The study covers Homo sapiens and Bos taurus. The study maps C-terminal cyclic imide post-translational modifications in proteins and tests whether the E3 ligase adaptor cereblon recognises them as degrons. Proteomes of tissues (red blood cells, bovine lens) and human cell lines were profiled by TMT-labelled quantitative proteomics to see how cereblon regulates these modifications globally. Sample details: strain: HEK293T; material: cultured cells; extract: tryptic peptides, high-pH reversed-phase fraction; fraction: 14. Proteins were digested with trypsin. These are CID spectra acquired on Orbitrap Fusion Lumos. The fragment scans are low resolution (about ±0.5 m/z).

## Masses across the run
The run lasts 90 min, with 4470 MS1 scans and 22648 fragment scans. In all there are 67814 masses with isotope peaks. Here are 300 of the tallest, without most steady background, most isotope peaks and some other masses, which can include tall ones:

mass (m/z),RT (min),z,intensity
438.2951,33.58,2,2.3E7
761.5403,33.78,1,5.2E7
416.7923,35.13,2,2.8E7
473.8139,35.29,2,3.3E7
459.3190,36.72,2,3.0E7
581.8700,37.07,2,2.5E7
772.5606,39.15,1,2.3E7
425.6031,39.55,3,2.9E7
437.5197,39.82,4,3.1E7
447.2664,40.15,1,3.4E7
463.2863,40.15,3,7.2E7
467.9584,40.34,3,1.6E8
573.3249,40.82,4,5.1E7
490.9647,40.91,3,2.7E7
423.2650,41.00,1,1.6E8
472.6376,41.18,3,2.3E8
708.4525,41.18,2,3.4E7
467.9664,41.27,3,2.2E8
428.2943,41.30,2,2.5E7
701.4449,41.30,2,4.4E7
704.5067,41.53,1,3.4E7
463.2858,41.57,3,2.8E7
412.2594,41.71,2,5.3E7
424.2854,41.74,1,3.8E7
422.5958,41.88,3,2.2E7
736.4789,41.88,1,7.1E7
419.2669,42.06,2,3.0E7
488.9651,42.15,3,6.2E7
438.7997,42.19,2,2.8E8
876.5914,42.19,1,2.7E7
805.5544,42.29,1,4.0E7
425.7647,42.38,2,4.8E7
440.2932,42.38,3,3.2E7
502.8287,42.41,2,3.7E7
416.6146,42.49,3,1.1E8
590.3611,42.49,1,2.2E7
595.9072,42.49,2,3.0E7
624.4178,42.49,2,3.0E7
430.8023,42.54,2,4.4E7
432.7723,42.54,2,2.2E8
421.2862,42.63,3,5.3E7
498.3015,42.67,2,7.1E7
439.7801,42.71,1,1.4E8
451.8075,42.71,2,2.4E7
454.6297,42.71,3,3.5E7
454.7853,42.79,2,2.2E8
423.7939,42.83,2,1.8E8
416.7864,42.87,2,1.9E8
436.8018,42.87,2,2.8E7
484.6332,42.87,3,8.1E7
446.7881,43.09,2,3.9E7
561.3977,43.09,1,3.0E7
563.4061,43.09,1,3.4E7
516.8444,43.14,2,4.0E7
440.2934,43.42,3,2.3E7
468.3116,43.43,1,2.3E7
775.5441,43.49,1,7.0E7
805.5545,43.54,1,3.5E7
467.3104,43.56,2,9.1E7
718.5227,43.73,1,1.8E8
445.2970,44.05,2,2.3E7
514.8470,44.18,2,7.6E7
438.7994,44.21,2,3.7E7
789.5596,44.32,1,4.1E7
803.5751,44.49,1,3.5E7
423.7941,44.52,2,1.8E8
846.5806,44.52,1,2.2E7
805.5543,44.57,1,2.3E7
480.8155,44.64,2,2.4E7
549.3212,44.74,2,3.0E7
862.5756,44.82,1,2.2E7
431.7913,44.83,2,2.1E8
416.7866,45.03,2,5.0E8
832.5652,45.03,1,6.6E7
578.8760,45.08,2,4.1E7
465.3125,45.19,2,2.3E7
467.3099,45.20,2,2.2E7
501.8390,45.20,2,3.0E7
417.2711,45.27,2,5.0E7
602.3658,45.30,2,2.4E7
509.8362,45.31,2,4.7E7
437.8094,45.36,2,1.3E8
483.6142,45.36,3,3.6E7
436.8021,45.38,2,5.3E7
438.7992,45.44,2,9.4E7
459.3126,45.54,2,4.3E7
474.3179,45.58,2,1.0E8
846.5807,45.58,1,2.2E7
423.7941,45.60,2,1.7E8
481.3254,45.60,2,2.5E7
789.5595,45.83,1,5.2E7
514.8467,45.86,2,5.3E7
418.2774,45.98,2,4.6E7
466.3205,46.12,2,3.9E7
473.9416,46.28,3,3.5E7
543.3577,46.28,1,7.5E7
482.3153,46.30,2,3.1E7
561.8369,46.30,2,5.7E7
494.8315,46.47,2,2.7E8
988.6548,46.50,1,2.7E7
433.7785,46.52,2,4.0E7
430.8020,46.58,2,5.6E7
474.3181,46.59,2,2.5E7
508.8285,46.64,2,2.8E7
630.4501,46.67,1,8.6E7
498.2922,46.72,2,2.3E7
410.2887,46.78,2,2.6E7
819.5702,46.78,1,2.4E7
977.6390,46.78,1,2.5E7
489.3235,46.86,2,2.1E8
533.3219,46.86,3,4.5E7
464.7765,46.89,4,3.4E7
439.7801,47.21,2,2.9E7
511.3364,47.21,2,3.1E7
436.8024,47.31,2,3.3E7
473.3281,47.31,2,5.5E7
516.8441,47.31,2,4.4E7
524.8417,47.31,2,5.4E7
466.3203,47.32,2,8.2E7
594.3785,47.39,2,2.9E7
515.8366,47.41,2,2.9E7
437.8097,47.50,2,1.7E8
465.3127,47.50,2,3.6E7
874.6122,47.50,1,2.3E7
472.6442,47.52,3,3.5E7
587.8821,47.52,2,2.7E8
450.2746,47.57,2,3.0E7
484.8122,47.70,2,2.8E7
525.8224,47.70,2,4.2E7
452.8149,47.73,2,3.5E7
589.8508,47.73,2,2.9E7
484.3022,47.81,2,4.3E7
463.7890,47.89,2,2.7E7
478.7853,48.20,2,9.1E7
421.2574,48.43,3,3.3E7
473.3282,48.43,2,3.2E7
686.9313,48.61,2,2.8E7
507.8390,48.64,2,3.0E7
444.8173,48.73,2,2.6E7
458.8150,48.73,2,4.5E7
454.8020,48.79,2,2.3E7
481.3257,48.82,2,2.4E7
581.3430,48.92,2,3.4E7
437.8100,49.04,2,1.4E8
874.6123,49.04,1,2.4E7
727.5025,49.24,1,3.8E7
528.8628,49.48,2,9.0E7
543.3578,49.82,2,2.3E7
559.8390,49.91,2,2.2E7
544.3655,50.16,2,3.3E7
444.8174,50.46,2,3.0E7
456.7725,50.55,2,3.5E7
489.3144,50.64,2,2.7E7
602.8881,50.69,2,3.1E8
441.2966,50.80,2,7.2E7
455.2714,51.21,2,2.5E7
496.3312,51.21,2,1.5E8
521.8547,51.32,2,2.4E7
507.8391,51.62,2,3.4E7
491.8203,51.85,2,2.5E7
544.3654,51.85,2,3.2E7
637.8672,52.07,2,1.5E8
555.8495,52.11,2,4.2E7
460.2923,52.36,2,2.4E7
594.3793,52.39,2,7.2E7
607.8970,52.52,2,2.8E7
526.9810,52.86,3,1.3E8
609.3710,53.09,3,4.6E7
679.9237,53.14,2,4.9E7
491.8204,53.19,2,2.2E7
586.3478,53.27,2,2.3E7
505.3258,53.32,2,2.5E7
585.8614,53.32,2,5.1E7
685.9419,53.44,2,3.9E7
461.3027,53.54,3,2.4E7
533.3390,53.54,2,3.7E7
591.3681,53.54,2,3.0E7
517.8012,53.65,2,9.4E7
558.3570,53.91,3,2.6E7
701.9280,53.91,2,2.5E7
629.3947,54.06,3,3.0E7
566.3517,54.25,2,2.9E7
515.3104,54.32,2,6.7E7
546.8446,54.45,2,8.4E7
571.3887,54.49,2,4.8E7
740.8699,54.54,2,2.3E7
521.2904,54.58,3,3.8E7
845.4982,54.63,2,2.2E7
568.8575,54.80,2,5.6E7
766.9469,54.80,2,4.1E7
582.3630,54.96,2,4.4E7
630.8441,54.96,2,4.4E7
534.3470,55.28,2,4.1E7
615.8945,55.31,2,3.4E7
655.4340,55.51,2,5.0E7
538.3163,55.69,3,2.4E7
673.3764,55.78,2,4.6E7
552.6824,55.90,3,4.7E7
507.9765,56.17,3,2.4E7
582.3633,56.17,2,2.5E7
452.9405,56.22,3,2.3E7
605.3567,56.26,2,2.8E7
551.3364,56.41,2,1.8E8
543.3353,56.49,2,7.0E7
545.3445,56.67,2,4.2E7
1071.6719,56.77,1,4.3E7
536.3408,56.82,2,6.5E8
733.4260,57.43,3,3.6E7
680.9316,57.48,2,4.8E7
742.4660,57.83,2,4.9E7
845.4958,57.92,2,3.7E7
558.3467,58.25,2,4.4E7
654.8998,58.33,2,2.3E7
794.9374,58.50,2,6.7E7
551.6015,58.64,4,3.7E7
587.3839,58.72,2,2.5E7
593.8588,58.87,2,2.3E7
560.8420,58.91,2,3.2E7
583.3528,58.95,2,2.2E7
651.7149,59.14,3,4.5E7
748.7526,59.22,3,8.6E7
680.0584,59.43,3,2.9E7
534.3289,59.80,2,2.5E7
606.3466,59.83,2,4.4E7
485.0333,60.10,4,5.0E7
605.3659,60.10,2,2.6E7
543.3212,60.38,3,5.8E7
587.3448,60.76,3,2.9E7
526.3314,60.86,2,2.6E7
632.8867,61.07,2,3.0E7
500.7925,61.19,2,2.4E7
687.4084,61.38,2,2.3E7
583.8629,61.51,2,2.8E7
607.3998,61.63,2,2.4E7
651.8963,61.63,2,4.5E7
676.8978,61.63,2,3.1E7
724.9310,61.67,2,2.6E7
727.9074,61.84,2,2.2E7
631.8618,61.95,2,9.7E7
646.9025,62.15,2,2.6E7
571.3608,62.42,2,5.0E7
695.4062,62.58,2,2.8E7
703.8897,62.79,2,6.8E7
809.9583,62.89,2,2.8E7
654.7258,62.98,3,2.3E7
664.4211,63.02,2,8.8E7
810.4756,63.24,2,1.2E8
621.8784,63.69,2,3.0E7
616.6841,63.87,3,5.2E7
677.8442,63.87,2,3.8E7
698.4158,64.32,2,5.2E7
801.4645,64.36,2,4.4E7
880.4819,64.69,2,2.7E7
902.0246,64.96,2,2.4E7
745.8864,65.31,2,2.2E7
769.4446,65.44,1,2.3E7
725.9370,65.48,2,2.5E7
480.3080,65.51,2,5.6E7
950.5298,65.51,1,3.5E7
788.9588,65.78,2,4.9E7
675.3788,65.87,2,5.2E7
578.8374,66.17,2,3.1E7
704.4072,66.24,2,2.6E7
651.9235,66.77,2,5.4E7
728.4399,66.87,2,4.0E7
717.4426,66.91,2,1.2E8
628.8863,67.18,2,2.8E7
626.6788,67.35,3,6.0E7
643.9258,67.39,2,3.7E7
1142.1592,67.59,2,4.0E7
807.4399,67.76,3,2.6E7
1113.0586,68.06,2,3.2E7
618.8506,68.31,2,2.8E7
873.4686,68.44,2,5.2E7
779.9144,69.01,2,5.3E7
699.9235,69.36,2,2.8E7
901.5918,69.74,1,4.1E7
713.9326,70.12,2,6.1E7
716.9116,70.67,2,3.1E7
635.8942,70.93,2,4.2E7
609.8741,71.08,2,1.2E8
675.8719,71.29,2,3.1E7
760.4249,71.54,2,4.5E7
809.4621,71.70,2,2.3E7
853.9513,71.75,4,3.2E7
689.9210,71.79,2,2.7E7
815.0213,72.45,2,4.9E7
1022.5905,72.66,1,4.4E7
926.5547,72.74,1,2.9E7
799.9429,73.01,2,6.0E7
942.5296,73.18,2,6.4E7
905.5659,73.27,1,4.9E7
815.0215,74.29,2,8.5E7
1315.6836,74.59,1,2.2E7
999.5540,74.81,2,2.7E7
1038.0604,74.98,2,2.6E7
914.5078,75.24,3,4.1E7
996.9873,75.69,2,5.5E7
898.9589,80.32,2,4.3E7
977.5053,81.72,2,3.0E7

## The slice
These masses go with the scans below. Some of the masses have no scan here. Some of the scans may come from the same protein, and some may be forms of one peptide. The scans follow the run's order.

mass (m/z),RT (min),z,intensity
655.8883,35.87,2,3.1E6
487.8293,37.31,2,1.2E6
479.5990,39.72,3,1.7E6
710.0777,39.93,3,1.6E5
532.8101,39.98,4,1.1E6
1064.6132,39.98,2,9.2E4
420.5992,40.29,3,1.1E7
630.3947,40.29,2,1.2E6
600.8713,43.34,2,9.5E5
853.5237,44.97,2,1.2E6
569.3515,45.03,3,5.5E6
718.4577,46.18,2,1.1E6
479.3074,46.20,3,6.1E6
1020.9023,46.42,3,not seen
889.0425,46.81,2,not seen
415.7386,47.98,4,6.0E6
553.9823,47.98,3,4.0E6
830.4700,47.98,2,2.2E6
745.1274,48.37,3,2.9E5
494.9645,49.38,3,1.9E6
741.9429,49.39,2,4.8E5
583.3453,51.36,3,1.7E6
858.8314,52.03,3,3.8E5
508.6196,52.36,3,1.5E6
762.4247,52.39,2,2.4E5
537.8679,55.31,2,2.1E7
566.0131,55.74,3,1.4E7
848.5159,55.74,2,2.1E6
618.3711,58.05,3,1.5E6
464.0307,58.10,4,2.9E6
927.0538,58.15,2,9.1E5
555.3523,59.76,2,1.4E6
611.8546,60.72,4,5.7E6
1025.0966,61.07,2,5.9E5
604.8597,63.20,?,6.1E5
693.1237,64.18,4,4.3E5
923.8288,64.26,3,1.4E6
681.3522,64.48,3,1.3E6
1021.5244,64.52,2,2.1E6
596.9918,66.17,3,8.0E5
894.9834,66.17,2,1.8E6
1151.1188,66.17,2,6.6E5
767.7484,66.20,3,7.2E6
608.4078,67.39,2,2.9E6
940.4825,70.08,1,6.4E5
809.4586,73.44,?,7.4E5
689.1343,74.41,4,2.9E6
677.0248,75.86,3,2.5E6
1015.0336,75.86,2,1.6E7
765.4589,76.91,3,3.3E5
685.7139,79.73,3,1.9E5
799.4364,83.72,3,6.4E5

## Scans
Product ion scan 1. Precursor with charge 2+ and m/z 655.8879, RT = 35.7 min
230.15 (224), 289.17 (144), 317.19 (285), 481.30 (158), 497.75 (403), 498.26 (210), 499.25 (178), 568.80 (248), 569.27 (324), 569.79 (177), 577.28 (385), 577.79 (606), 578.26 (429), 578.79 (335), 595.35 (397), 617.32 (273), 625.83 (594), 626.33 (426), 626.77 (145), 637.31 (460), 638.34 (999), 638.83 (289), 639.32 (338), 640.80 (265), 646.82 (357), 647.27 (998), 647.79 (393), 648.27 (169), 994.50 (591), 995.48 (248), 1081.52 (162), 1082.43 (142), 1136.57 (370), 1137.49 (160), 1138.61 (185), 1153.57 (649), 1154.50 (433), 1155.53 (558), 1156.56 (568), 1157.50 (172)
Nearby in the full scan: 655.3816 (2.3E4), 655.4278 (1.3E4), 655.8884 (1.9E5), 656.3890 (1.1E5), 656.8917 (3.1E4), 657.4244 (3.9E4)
Leading candidate: no confident match

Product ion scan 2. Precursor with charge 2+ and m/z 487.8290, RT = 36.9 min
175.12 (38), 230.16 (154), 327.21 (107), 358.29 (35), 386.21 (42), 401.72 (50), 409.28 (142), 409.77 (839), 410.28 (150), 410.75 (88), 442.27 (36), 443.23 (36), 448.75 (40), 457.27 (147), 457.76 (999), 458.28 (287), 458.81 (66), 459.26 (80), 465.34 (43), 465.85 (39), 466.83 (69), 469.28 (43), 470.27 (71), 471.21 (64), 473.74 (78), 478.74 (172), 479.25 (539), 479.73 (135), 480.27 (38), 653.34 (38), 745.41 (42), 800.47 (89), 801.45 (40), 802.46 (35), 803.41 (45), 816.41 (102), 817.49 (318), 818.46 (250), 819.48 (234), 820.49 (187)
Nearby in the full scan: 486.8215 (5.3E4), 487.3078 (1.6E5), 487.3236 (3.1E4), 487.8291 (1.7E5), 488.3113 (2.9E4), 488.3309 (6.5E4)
Leading candidate: no reliable match

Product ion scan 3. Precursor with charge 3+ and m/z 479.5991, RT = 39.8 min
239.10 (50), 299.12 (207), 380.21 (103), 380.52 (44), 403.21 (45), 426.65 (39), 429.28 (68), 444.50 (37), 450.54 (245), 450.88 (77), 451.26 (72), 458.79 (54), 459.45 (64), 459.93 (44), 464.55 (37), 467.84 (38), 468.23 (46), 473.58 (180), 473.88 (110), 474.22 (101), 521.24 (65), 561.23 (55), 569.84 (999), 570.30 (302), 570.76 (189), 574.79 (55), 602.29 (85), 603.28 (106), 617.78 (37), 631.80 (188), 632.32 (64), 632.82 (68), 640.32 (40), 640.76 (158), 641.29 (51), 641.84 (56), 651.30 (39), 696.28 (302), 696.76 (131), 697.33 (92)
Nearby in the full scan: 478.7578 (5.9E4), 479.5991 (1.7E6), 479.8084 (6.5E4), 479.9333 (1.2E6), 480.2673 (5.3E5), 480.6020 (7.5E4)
Leading candidate: no confident match

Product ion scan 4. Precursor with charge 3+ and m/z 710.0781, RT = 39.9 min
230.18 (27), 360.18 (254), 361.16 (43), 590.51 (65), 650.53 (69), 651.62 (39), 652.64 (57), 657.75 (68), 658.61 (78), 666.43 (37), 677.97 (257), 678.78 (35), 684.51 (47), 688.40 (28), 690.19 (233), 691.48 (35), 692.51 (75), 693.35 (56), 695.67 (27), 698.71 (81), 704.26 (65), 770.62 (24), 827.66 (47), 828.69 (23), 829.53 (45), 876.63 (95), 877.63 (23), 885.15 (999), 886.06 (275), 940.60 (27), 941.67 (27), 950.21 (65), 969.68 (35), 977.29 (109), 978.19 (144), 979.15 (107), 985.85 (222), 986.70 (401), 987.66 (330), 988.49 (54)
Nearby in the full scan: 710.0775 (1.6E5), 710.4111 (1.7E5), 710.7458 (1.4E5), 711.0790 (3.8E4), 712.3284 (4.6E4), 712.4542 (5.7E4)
Leading candidate: [+229.1629]-QNK[+229.1629]PQK[+229.1629]QNDGQR
Confidence: 99%
Assignments:
mz,ion
360.18,y3+
361.16,y3+ isotope
650.53,y9++
704.26,precursor-H2O+++
770.62,b7++
827.66,b8++
829.53,b3+
885.15,b9++
977.29,b11++

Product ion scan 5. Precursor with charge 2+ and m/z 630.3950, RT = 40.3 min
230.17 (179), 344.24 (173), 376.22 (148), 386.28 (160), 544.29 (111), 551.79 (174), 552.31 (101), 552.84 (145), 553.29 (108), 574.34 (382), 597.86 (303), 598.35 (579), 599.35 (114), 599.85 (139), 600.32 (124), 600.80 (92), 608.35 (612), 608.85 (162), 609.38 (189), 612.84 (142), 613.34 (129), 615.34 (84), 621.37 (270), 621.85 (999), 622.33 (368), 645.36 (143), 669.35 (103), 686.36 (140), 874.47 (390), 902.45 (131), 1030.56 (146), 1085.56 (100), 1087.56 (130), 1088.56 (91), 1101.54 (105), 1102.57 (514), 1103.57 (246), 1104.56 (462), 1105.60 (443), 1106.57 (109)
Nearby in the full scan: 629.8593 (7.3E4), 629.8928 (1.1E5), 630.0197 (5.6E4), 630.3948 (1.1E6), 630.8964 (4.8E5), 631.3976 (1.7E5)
Leading candidate: [+229.1629]-RTQAPTK[+229.1629]
Confidence: 98%
Assignments:
mz,ion
376.22,y1+
386.28,b1+
574.34,y3+
598.35,b3-NH3+
599.35,b3-NH3+ isotope
615.34,b3+
621.37,precursor-H2O++
622.33,precursor-NH3++
645.36,y4+
669.35,b4-NH3+
686.36,b4+
874.47,y6+

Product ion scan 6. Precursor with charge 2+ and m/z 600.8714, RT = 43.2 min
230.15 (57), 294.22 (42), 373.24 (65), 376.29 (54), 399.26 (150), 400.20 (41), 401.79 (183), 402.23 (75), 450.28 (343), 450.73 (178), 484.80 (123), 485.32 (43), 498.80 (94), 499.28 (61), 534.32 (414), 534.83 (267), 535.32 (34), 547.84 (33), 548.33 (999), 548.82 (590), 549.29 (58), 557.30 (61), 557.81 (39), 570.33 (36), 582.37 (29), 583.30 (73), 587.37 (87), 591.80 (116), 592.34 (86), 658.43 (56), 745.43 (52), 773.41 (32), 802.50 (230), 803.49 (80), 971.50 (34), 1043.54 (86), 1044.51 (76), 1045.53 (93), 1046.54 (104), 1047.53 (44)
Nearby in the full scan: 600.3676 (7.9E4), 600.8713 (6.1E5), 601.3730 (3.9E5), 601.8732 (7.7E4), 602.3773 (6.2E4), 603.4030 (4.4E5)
Leading candidate: no reliable match

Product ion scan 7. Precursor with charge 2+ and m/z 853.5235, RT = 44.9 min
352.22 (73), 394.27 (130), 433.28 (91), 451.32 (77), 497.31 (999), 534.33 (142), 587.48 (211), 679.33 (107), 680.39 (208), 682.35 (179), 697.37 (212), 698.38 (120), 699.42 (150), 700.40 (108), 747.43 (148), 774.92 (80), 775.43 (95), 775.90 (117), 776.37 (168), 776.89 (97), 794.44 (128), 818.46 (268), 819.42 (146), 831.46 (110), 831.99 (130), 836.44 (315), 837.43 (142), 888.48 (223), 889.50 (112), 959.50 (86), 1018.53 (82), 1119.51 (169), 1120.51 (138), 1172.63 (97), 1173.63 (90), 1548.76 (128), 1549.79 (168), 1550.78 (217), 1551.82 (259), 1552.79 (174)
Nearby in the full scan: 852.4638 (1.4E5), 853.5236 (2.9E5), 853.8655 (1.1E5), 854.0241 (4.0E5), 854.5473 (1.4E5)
Leading candidate: [+229.1629]-K[+229.1629]TAEAGGVTGK[+229.1629]
Confidence: 99%
Assignments:
mz,ion
433.28,y2+
534.33,y3+
587.48,b1+
747.43,y6+
818.46,y7+
819.42,y7+ isotope
888.48,b4+
889.50,b4+ isotope
959.50,b5+
1018.53,y9+
1119.51,y10+
1120.51,y10+ isotope
1172.63,b8+
1173.63,b8+ isotope

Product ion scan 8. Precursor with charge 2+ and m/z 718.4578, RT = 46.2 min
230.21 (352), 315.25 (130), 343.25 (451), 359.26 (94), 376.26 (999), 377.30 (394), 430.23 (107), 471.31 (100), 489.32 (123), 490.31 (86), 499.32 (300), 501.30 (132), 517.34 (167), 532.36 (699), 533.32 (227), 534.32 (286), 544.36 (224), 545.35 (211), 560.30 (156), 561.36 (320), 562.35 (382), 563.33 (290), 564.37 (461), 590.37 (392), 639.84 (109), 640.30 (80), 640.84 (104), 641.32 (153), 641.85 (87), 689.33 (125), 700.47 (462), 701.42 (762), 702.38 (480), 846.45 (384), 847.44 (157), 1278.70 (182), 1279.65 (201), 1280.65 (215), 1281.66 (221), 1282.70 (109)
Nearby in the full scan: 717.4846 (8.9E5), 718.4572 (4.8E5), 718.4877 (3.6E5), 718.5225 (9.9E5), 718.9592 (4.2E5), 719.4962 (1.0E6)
Leading candidate: [+229.1629]-SGK[+229.1629]DLTK[+229.1629]
Confidence: 85%
Assignments:
mz,ion
359.26,y1-NH3+
376.26,y1+
560.30,y6++
590.37,y3+
846.45,b4+
847.44,b4+ isotope

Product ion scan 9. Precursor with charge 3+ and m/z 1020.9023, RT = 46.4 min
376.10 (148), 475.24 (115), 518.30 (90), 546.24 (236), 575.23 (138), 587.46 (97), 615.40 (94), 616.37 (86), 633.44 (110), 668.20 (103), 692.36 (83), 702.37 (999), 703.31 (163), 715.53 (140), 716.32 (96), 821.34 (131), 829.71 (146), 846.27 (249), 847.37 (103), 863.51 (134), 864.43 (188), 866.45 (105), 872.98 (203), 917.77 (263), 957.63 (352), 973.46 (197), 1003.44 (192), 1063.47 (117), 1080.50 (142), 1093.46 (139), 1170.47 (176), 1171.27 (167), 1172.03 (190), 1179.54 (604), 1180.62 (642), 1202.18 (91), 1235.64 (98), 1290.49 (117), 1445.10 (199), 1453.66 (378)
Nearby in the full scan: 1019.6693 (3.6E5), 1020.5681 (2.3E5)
Leading candidate: [+229.1629]-K[+229.1629]DPSK[+229.1629]NQGGGLSSSGAGEGQGPK[+229.1629] via the M+1 peak
Confidence: 75%
Assignments:
mz,ion
376.10,y1+
587.46,b1+
702.37,b2+ or y13++
715.53,y5+
1080.50,b16++
1179.54,y21++
1290.49,y12+

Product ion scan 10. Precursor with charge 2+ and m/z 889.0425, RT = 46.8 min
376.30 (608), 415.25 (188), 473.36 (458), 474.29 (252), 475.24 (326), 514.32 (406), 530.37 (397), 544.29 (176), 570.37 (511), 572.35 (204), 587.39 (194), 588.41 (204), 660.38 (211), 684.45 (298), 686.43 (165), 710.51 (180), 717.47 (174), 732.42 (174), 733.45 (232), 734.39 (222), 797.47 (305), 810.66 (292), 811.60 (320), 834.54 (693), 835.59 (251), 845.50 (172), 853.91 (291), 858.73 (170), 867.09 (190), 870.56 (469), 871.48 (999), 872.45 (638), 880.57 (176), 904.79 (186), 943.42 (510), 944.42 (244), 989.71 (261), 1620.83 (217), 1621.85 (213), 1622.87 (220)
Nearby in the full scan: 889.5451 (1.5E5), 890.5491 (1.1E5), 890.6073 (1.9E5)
Leading candidate: [+229.1629]-GAVQSGVDK[+229.1629]TK[+229.1629]
Confidence: 90%
Assignments:
mz,ion
376.30,y1+
544.29,y6-H2O++
710.51,y9++
834.54,y3+
835.59,y3+ isotope
943.42,b8+
944.42,b8+ isotope

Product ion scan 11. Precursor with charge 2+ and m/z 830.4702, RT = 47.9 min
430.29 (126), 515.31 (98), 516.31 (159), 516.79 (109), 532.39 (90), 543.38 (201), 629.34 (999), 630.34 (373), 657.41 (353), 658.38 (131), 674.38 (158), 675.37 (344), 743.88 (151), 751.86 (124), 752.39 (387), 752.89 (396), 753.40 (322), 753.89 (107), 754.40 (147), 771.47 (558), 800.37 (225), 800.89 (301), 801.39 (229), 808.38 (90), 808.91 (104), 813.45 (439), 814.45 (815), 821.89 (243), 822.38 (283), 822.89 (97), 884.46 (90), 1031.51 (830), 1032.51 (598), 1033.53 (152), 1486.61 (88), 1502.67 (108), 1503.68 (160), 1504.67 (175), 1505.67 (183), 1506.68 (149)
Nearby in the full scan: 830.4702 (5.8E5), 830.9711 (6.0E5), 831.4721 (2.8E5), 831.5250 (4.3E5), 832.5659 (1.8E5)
Leading candidate: [+229.1629]-LGNDFHTNK[+229.1629]R
Confidence: 99%
Assignments:
mz,ion
515.31,y2-NH3+
516.31,y6++
532.39,y2+
629.34,b4+
630.34,b4+ isotope
884.46,y5+
1031.51,y6+
1032.51,y6+ isotope

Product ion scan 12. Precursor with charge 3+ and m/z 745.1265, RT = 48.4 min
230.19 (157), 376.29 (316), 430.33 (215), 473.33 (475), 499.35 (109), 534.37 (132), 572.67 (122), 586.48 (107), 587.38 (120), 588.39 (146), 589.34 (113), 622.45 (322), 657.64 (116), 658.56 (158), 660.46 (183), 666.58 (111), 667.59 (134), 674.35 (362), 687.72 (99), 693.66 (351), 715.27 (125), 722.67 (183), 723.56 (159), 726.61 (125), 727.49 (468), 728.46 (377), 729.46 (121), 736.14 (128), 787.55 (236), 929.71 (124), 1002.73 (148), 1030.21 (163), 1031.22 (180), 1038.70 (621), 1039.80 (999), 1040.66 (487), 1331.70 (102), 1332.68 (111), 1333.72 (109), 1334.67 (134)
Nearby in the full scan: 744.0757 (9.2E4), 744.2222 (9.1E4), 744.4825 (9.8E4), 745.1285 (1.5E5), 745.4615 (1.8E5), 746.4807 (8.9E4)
Leading candidate: [+229.1629]-SK[+229.1629]GQVK[+229.1629]EEGINK[+229.1629]
Confidence: 99%
Assignments:
mz,ion
376.29,y1+
430.33,b4++
473.33,y2-NH3+
586.48,y3-NH3+
658.56,b6++
660.46,y4+
674.35,b2+
787.55,b8++
929.71,b11++

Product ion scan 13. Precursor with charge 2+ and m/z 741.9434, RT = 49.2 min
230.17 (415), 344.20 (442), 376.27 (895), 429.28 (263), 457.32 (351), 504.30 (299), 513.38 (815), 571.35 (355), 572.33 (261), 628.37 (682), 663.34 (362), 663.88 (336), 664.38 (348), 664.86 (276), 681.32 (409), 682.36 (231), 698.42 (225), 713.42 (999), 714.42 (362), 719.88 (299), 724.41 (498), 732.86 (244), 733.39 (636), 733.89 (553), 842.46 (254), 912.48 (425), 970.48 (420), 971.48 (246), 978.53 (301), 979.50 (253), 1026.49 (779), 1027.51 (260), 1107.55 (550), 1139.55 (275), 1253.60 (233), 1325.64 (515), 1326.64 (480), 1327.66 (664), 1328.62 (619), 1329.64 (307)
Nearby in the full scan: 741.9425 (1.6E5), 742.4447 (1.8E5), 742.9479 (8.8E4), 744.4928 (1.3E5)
Leading candidate: [+229.1629]-NINGITQHK[+229.1629]
Confidence: 99%
Assignments:
mz,ion
344.20,b1+
376.27,y1+
429.28,a2+
457.32,b2+
513.38,y2+
571.35,b3+
628.37,b4+
733.39,precursor-H2O++
733.89,precursor-NH3++
842.46,b6+
912.48,y6+
970.48,b7+
971.48,b7+ isotope
1026.49,y7+
1027.51,y7+ isotope
1107.55,b8+
1139.55,y8+

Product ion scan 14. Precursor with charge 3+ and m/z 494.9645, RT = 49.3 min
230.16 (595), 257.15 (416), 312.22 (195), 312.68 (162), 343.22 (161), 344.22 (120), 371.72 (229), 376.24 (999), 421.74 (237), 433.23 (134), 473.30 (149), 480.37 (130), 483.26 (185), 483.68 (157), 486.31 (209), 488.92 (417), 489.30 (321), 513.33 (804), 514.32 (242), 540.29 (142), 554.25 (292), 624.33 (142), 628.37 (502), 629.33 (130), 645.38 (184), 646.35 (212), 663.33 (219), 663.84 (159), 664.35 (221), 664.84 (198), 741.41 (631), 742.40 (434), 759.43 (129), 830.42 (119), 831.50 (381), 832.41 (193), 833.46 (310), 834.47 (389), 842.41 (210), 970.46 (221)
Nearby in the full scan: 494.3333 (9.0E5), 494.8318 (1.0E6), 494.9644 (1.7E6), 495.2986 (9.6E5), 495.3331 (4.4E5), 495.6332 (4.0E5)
Same neutral mass as scan 13, at another charge and at about the same time. Shared peaks include that scan's b4+, b6+, b7+, y1+ and y2+.
Leading candidate: [+229.1629]-NINGITQHK[+229.1629]
Confidence: 99%
Assignments:
mz,ion
257.15,y2++
371.72,y4++ or b5++
376.24,y1+
421.74,b6++
488.92,precursor-H2O+++
513.33,y2+
514.32,y2+ isotope
554.25,b8++ or b3-NH3+
624.33,y3-NH3+
628.37,b4+
629.33,b4+ isotope
741.41,b5+
842.41,b6+
970.46,b7+

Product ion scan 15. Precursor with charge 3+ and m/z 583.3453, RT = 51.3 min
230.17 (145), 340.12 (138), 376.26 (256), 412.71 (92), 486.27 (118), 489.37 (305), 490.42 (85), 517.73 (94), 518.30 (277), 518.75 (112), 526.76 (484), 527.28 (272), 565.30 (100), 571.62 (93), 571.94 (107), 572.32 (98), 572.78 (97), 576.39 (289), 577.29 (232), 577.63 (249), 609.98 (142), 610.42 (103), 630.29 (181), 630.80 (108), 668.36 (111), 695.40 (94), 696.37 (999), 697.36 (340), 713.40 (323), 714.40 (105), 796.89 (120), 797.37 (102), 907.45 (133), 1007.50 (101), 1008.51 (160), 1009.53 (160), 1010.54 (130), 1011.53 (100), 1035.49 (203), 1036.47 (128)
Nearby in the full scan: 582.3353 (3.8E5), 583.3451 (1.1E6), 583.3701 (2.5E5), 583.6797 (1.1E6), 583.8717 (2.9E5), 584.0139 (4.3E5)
Leading candidate: [+229.1629]-AQGPLPNQHSLK[+229.1629]
Confidence: 99%
Assignments:
mz,ion
376.26,y1+
486.27,b3+
489.37,y2+
490.42,y2+ isotope
526.76,y7++
565.30,b4-H2O+
576.39,y3+
630.29,b10++
668.36,a5+
695.40,y4-H2O+
696.37,b5+
697.36,b5+ isotope
713.40,y4+
714.40,y4+ isotope
907.45,b7+
1035.49,b8+
1036.47,b8+ isotope

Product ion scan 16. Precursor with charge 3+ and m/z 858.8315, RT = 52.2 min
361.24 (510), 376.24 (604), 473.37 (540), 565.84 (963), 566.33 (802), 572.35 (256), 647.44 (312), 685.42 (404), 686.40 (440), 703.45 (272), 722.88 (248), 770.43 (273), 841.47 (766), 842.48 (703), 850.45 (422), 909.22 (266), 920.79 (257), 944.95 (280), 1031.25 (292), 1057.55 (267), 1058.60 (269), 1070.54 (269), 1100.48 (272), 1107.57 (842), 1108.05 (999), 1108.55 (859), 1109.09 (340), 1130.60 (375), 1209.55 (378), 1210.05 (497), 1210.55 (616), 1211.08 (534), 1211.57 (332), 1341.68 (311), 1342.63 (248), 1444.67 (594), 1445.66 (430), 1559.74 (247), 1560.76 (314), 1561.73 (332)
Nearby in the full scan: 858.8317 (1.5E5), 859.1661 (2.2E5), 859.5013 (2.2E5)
Leading candidate: [+229.1629]-K[+229.1629]QQSIAGSADSK[+229.1629]PIDVSR
Confidence: 60%
Assignments:
mz,ion
361.24,y3+
565.84,y8++
572.35,y5-NH3+ or y15-H2O+++
686.40,y6+
722.88,b10++
944.95,b12++
1108.05,b15++
1130.60,y8+
1444.67,b10+
1445.66,b10+ isotope

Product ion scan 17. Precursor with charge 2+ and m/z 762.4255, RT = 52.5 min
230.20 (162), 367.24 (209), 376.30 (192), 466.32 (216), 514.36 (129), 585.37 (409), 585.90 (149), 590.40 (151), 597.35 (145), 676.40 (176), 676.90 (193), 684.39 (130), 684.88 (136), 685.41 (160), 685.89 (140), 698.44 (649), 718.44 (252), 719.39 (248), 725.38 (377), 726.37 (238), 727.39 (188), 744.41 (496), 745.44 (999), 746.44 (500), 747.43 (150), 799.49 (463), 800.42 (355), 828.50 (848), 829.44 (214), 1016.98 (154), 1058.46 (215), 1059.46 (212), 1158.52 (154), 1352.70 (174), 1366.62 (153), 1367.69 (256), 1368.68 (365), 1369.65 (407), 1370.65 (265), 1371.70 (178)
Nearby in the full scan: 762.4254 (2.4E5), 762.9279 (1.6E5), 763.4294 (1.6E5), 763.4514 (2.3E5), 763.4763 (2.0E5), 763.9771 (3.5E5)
Leading candidate: [+229.1629]-HVMQPYYK[+229.1629]
Confidence: 90%
Assignments:
mz,ion
367.24,b1+
376.30,y1+
466.32,b2+
597.35,b3+
684.39,y3-H2O+
685.41,y3-NH3+
725.38,b4+
799.49,y4+
1058.46,y6+

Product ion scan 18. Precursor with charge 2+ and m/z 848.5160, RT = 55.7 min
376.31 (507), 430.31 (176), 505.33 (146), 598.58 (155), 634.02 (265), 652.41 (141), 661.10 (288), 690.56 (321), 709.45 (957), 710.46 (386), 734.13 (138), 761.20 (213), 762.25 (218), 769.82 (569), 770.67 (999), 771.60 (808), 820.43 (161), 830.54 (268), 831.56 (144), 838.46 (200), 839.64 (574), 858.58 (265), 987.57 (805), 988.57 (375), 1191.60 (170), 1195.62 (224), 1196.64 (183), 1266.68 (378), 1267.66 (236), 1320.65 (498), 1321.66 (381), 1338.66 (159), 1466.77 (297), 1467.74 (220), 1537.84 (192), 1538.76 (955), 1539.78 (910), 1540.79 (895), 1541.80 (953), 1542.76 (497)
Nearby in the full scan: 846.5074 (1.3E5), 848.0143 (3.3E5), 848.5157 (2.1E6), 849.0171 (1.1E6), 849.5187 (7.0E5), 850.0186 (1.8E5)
Leading candidate: [+229.1629]-SIAK[+229.1629]EGFEK[+229.1629]
Confidence: 99%
Assignments:
mz,ion
376.31,y1+
430.31,b2+
505.33,y2+
598.58,y6++
634.02,y7++
652.41,y3+
661.10,b8++
690.56,y8++
709.45,y4+
710.46,y4+ isotope
820.43,y5-H2O+
830.54,a4+
838.46,y5+
839.64,precursor-H2O++
858.58,b4+
987.57,b5+
988.57,b5+ isotope
1191.60,b7+
1195.62,y6+
1196.64,y6+ isotope
1266.68,y7+
1267.66,y7+ isotope
1320.65,b8+
1321.66,b8+ isotope

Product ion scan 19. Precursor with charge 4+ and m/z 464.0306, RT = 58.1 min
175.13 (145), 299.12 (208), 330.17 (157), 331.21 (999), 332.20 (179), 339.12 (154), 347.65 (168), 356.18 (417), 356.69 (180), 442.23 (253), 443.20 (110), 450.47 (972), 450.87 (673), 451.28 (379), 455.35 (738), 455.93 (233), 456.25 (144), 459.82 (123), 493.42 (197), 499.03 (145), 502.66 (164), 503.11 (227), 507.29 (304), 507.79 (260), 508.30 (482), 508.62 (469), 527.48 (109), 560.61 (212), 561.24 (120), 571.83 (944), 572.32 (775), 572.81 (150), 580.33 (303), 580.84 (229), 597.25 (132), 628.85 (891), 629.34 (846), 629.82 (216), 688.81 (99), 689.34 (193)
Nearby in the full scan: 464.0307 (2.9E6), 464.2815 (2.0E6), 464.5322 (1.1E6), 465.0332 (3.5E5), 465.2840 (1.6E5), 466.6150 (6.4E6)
Leading candidate: [+229.1629]-IISK[+229.1629]IENHEGVR
Confidence: 99%
Assignments:
mz,ion
175.13,y1+
299.12,y5++
331.21,y3+
356.18,y6++
450.87,b4++
507.29,b5++
508.62,b9+++
527.48,b10+++
560.61,b11+++
571.83,b6++
597.25,y5+
628.85,b7++

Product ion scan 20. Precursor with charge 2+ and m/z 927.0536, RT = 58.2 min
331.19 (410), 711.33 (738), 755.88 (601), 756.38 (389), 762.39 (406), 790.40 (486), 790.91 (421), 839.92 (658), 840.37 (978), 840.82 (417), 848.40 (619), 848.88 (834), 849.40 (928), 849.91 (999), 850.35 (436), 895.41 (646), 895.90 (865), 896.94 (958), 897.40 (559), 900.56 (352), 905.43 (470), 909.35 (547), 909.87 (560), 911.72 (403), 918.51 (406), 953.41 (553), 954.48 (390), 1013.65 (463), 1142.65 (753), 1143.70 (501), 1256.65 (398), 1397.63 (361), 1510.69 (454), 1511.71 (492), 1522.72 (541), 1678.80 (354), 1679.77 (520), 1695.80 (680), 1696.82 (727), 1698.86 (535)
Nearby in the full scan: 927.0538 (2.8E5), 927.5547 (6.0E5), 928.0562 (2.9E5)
Leading candidate: [+229.1629]-IISK[+229.1629]IENHEGVR
Confidence: 99%
Assignments:
mz,ion
331.19,y3+
711.33,y6+
755.88,y11++
790.40,b10++
840.37,y7+
900.56,b4+
953.41,y8+
954.48,y8+ isotope
1013.65,b5+
1142.65,b6+
1143.70,b6+ isotope
1256.65,b7+
1397.63,y10+
1510.69,y11+
1511.71,y11+ isotope
1522.72,b9+
1678.80,b11+

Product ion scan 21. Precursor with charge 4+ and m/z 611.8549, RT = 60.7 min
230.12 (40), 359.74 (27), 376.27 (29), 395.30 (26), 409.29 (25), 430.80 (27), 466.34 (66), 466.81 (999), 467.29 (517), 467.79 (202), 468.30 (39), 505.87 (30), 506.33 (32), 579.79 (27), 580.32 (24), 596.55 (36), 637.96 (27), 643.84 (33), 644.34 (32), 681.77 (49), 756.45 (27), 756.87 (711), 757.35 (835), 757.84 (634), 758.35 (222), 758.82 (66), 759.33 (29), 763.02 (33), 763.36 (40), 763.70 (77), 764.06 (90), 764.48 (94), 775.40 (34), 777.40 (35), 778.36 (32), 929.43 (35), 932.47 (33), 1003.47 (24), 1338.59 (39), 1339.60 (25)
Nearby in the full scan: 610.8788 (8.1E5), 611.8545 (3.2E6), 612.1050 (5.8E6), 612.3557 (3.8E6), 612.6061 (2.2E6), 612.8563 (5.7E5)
Leading candidate: [+229.1629]-K[+229.1629]MVDPEK[+229.1629]PQLGMIDR
Confidence: 99%
Assignments:
mz,ion
359.74,b2++
409.29,b3++
466.81,b4++
579.79,b6++
643.84,y9++
757.35,y11++
932.47,b4+

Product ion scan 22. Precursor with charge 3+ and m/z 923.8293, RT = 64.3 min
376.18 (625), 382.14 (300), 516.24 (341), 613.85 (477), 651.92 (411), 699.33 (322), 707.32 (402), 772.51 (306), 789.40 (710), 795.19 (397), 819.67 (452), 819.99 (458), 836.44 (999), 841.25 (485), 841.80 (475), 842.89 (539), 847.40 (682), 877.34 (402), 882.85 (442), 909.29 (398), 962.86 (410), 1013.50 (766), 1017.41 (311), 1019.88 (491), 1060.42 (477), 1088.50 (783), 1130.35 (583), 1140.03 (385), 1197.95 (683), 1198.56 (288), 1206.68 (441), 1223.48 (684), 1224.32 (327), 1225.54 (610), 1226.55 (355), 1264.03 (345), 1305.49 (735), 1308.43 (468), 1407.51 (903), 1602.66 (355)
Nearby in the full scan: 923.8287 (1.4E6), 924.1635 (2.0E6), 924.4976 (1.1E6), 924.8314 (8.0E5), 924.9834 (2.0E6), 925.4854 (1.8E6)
Leading candidate: [+229.1629]-QTIGNSC[+57.0215]GTIGLIHAVANNQDK[+229.1629]
Confidence: 90%
Assignments:
mz,ion
376.18,y1+
707.32,b12-H2O++
841.25,b14++
847.40,y5+
877.34,b15++
1017.41,y7+
1088.50,y8+
1140.03,b20++
1198.56,y21-NH3++
1206.68,y21++
1225.54,y9+
1226.55,y9+ isotope

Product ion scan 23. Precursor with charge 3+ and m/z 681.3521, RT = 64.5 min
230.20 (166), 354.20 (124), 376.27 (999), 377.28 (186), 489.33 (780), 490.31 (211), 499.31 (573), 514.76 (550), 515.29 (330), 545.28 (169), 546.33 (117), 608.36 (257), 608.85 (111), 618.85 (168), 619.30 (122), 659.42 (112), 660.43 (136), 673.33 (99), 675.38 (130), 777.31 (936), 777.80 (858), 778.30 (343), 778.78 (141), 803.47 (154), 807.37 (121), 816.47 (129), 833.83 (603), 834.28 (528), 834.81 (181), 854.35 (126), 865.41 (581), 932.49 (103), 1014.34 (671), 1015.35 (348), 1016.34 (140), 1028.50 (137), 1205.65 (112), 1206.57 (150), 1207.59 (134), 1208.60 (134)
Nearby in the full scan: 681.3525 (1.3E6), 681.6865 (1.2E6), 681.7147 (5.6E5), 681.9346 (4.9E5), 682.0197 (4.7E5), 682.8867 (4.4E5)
Leading candidate: [+229.1629]-SSFESSC[+57.0215]PQQWIK[+229.1629]
Confidence: 98%
Assignments:
mz,ion
376.27,y1+
377.28,y1+ isotope
489.33,y2+
490.31,y2+ isotope
514.76,y6++
673.33,y9-NH3++ or y9-H2O++
675.38,y3+
777.31,b11++
803.47,y4+
833.83,b12++
854.35,b6+
1014.34,b7+
1015.35,b7+ isotope
1028.50,y6+

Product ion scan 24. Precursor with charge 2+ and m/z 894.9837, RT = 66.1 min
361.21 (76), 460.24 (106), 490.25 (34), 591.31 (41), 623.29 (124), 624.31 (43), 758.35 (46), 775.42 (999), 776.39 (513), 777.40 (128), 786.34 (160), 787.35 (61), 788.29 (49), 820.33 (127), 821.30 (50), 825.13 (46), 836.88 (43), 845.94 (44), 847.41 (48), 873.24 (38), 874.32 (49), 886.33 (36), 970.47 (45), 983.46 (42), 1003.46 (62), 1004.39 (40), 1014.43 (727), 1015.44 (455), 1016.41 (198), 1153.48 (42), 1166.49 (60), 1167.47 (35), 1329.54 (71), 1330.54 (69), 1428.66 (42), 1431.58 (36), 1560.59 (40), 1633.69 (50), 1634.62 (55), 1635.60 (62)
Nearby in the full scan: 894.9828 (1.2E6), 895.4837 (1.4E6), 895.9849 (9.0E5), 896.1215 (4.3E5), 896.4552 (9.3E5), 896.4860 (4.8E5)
Leading candidate: [+229.1629]-MVYYLDPSSQK[+229.1629]
Confidence: 99%
Assignments:
mz,ion
361.21,b1+
460.24,b2+
591.31,y3+
623.29,b3+
624.31,b3+ isotope
775.42,y5+
776.39,y5+ isotope
786.34,b4+
787.35,b4+ isotope
1003.46,y7+
1004.39,y7+ isotope
1014.43,b6+
1015.44,b6+ isotope
1166.49,y8+
1167.47,y8+ isotope
1329.54,y9+
1330.54,y9+ isotope
1428.66,y10+

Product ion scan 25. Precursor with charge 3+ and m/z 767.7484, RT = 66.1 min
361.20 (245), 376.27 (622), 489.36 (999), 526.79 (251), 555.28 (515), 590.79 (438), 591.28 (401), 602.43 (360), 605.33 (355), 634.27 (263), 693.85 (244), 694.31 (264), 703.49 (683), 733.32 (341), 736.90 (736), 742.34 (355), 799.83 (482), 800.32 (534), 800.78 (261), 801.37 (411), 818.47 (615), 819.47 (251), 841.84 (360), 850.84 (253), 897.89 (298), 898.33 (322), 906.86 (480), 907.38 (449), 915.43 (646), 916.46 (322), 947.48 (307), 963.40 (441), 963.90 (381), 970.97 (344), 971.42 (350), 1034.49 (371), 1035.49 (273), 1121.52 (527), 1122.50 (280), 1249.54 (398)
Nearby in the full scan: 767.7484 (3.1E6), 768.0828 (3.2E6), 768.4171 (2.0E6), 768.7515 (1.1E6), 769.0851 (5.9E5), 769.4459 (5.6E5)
Leading candidate: [+229.1629]-MPFPVNHGASSEDTLLK[+229.1629]
Confidence: 99%
Assignments:
mz,ion
361.20,b1+
376.27,y1+
489.36,y2+
526.79,b7++
555.28,b8++
590.79,b9++
602.43,y3+
605.33,b3+
634.27,b10++
694.31,y11++
703.49,y4+
742.34,b12++
799.83,b13++
818.47,y5+
819.47,y5+ isotope
850.84,b14++
897.89,b15-H2O++
906.86,b15++
915.43,b6+
916.46,b6+ isotope
947.48,y6+
963.40,b16++
971.42,y16++
1034.49,y7+
1121.52,y8+
1122.50,y8+ isotope
1249.54,y10+

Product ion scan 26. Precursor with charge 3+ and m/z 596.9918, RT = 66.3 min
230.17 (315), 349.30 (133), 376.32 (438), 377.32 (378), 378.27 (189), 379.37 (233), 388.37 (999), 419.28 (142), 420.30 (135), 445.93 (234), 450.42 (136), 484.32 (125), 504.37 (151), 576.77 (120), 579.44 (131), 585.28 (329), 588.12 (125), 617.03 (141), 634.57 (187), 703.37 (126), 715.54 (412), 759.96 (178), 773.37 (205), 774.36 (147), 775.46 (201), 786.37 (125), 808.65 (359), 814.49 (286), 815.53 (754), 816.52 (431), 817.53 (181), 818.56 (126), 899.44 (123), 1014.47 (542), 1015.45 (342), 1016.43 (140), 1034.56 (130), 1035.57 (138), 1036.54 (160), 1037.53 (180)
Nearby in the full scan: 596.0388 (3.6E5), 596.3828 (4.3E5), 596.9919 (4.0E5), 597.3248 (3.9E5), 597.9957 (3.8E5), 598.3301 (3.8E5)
The same neutral mass as scan 24, in a different charge state and at about the same time. The peaks in common include scan 24's b4+, b6+ and y5+.
Leading candidate: [+229.1629]-MVYYLDPSSQK[+229.1629]
Confidence: 99%
Assignments:
mz,ion
376.32,y1+
379.37,y5-H2O++
388.37,y5++
445.93,y6++
450.42,b5++
504.37,y2+
634.57,b9-H2O++
775.46,y5+
786.37,b4+
899.44,b5+
1014.47,b6+
1015.45,b6+ isotope

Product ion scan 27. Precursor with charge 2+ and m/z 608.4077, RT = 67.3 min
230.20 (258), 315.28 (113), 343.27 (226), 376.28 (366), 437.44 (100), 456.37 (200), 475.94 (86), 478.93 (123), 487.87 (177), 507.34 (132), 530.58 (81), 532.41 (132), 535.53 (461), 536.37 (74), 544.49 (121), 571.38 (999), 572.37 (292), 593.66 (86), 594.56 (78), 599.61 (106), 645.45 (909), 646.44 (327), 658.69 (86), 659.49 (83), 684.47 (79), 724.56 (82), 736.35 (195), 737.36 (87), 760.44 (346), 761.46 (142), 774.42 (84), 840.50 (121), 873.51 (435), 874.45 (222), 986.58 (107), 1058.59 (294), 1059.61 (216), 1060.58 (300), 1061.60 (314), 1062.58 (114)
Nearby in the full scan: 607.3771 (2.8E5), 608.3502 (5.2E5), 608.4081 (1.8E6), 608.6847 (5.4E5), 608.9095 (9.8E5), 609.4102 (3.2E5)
Leading candidate: [+229.1629]-LLDAVVK[+229.1629]
Confidence: 85%
Assignments:
mz,ion
315.28,a1+
343.27,b1+
376.28,y1+
437.44,y6++
456.37,b2+
571.38,b3+
572.37,b3+ isotope
599.61,precursor-H2O++
645.45,y4+
646.44,y4+ isotope
760.44,y5+
761.46,y5+ isotope
840.50,b6+
873.51,y6+
874.45,y6+ isotope

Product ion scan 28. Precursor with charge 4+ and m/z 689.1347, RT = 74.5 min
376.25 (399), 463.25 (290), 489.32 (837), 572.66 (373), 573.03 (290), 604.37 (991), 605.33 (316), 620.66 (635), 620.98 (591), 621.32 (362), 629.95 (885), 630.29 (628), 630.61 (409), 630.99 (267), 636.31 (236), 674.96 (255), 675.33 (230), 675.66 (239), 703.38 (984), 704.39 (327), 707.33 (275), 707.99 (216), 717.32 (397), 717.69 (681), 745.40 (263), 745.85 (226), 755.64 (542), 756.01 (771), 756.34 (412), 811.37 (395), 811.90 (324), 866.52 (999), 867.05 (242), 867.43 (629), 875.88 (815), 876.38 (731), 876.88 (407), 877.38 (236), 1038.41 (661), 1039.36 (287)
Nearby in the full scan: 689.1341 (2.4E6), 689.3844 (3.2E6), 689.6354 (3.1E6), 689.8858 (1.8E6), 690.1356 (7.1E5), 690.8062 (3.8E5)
Leading candidate: [+229.1629]-FMQASEDLLK[+229.1629]EHYVDLK[+229.1629]
Confidence: 99%
Assignments:
mz,ion
376.25,y1+
489.32,y2+
572.66,y10+++
604.37,y3+
605.33,y3+ isotope
630.29,b12+++
636.31,b3+
703.38,y4+
704.39,y4+ isotope
707.33,b4+
717.69,b14+++
745.40,y8++
756.01,b15+++
811.37,b10++
866.52,y5+
867.05,b11-H2O++
875.88,b11++
1038.41,b7+
1039.36,b7+ isotope

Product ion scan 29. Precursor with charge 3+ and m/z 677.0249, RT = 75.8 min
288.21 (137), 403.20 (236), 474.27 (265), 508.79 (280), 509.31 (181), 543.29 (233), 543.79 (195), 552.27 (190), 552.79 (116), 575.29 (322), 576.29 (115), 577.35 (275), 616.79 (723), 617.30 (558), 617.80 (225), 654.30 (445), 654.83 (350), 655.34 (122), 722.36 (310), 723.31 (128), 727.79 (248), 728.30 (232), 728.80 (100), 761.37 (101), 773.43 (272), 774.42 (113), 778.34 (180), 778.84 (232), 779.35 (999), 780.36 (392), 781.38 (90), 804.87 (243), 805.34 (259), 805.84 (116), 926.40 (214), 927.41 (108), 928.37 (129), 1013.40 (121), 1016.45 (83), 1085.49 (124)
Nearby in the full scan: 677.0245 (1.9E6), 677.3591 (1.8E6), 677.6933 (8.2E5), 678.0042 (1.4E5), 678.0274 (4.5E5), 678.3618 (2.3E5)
Leading candidate: [+229.1629]-AYLPVNESFGFTADLR
Confidence: 99%
Assignments:
mz,ion
288.21,y2+
403.20,y3+
474.27,y4+
543.29,b8-H2O++
552.27,b8++
575.29,y5+
576.29,y5+ isotope
577.35,b3+
616.79,b9-H2O++
654.30,b10++
722.36,y6+
723.31,y6+ isotope
727.79,b11++
761.37,y7-H2O+
773.43,b5+
774.42,b5+ isotope
778.84,b12++
779.35,y7+
780.36,y7+ isotope
804.87,b13-H2O++
926.40,y8+
927.41,y8+ isotope
1013.40,y9+
1016.45,b7+

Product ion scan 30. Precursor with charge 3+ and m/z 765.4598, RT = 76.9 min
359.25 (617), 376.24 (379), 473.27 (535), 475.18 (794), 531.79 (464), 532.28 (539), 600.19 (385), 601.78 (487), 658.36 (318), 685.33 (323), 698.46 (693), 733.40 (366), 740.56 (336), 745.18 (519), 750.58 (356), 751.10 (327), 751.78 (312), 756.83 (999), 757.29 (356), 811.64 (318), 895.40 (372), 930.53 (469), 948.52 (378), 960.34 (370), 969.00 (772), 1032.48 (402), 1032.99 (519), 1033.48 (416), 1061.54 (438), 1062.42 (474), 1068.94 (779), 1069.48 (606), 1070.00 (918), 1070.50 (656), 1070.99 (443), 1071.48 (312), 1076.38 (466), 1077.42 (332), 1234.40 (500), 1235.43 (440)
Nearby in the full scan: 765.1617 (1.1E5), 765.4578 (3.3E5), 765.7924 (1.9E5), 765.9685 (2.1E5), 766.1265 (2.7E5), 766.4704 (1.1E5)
Leading candidate: no peptide assigned

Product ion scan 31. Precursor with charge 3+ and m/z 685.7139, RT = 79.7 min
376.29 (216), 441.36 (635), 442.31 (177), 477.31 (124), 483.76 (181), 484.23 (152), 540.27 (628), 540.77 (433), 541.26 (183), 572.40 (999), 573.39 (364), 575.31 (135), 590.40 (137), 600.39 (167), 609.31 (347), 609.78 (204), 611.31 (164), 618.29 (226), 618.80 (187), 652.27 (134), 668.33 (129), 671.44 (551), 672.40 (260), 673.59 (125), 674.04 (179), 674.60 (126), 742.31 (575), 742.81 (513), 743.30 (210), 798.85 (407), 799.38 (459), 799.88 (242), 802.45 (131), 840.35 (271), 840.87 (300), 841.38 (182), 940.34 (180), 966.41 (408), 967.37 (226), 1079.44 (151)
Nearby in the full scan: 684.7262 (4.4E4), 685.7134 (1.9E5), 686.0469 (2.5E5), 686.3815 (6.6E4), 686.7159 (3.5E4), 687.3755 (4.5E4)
Leading candidate: none found

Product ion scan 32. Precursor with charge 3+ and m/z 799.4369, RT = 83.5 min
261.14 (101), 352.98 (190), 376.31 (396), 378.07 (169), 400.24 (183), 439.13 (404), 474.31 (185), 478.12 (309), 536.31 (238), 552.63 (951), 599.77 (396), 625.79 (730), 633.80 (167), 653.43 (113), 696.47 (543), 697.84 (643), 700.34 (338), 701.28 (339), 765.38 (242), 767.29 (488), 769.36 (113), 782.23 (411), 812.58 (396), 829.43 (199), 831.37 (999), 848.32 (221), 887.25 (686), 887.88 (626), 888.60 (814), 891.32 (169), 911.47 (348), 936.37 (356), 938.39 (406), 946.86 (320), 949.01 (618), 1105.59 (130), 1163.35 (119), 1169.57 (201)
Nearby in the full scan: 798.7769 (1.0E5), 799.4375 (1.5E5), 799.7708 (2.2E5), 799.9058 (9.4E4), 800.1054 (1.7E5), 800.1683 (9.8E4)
Leading candidate: none found

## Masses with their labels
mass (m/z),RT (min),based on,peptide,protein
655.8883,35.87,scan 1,unassigned,-
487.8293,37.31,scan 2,unassigned,-
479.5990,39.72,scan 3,unassigned,-
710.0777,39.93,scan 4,[+229.1629]-QNK[+229.1629]PQK[+229.1629]QNDGQR,EPRS1
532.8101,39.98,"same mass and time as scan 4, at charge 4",[+229.1629]-QNK[+229.1629]PQK[+229.1629]QNDGQR,EPRS1
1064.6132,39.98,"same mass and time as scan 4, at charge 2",[+229.1629]-QNK[+229.1629]PQK[+229.1629]QNDGQR,EPRS1
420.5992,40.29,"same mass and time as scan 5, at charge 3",[+229.1629]-RTQAPTK[+229.1629],RPL29
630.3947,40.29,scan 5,[+229.1629]-RTQAPTK[+229.1629],RPL29
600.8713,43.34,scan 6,unassigned,-
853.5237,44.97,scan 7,[+229.1629]-K[+229.1629]TAEAGGVTGK[+229.1629],PARP1
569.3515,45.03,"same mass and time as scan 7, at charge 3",[+229.1629]-K[+229.1629]TAEAGGVTGK[+229.1629],PARP1
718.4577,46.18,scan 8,[+229.1629]-SGK[+229.1629]DLTK[+229.1629],SET
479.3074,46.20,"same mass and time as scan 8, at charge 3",[+229.1629]-SGK[+229.1629]DLTK[+229.1629],SET
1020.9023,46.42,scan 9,[+229.1629]-K[+229.1629]DPSK[+229.1629]NQGGGLSSSGAGEGQGPK[+229.1629] via the M+1 peak (uncertain),"EPRS1, if the peptide is right"
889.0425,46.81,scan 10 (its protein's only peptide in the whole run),[+229.1629]-GAVQSGVDK[+229.1629]TK[+229.1629],PLIN3 (rests on one peptide)
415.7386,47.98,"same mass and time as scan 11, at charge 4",[+229.1629]-LGNDFHTNK[+229.1629]R,RPS17
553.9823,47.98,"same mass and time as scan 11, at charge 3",[+229.1629]-LGNDFHTNK[+229.1629]R,RPS17
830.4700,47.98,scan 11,[+229.1629]-LGNDFHTNK[+229.1629]R,RPS17
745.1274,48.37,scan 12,[+229.1629]-SK[+229.1629]GQVK[+229.1629]EEGINK[+229.1629],PARP1
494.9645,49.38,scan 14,[+229.1629]-NINGITQHK[+229.1629],SRRT
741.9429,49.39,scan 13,[+229.1629]-NINGITQHK[+229.1629],SRRT
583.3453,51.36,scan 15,[+229.1629]-AQGPLPNQHSLK[+229.1629],AMOT
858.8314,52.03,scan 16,[+229.1629]-K[+229.1629]QQSIAGSADSK[+229.1629]PIDVSR (uncertain),"AIMP1, if the peptide is right"
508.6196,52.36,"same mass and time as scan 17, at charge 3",[+229.1629]-HVMQPYYK[+229.1629],PRKDC
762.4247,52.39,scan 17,[+229.1629]-HVMQPYYK[+229.1629],PRKDC
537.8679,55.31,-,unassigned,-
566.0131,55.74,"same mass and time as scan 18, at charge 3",[+229.1629]-SIAK[+229.1629]EGFEK[+229.1629],HSPD1
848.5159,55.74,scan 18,[+229.1629]-SIAK[+229.1629]EGFEK[+229.1629],HSPD1
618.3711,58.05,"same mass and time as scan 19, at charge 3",[+229.1629]-IISK[+229.1629]IENHEGVR,PKM
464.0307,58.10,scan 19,[+229.1629]-IISK[+229.1629]IENHEGVR,PKM
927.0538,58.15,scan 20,[+229.1629]-IISK[+229.1629]IENHEGVR,PKM
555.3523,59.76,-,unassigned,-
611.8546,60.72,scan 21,[+229.1629]-K[+229.1629]MVDPEK[+229.1629]PQLGMIDR,PARP1
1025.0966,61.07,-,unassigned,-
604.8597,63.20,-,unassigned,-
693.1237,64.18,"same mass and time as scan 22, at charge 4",[+229.1629]-QTIGNSC[+57.0215]GTIGLIHAVANNQDK[+229.1629],UCHL1
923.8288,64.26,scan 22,[+229.1629]-QTIGNSC[+57.0215]GTIGLIHAVANNQDK[+229.1629],UCHL1
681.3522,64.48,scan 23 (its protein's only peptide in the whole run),[+229.1629]-SSFESSC[+57.0215]PQQWIK[+229.1629],COA6 (rests on one peptide)
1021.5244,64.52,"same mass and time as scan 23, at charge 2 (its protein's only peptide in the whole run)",[+229.1629]-SSFESSC[+57.0215]PQQWIK[+229.1629],COA6 (rests on one peptide)
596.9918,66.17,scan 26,[+229.1629]-MVYYLDPSSQK[+229.1629],NAA15
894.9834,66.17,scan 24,[+229.1629]-MVYYLDPSSQK[+229.1629],NAA15
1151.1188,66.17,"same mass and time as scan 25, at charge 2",[+229.1629]-MPFPVNHGASSEDTLLK[+229.1629],UCHL1
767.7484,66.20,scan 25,[+229.1629]-MPFPVNHGASSEDTLLK[+229.1629],UCHL1
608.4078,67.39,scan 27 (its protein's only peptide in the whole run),[+229.1629]-LLDAVVK[+229.1629],MUC4 (rests on one peptide)
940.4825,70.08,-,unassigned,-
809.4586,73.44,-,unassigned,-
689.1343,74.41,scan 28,[+229.1629]-FMQASEDLLK[+229.1629]EHYVDLK[+229.1629],NME1 (or a close relative)
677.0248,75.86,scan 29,[+229.1629]-AYLPVNESFGFTADLR,EEF2
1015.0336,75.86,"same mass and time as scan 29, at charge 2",[+229.1629]-AYLPVNESFGFTADLR,EEF2
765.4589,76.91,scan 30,unassigned,-
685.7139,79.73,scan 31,unassigned,-
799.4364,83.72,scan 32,unassigned,-

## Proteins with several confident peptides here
- Scans 7, 12 and 21: 3 peptides of Poly [ADP-ribose] polymerase 1 (PARP1, P09874). These scans cover residues 87-97, 142-156 and 507-518 of its 1014 residues.
- Scans 22 and 25: 2 peptides of Ubiquitin carboxyl-terminal hydrolase isozyme L1 (UCHL1, P09936). These scans cover residues 84-105 and 179-195 of its 223 residues.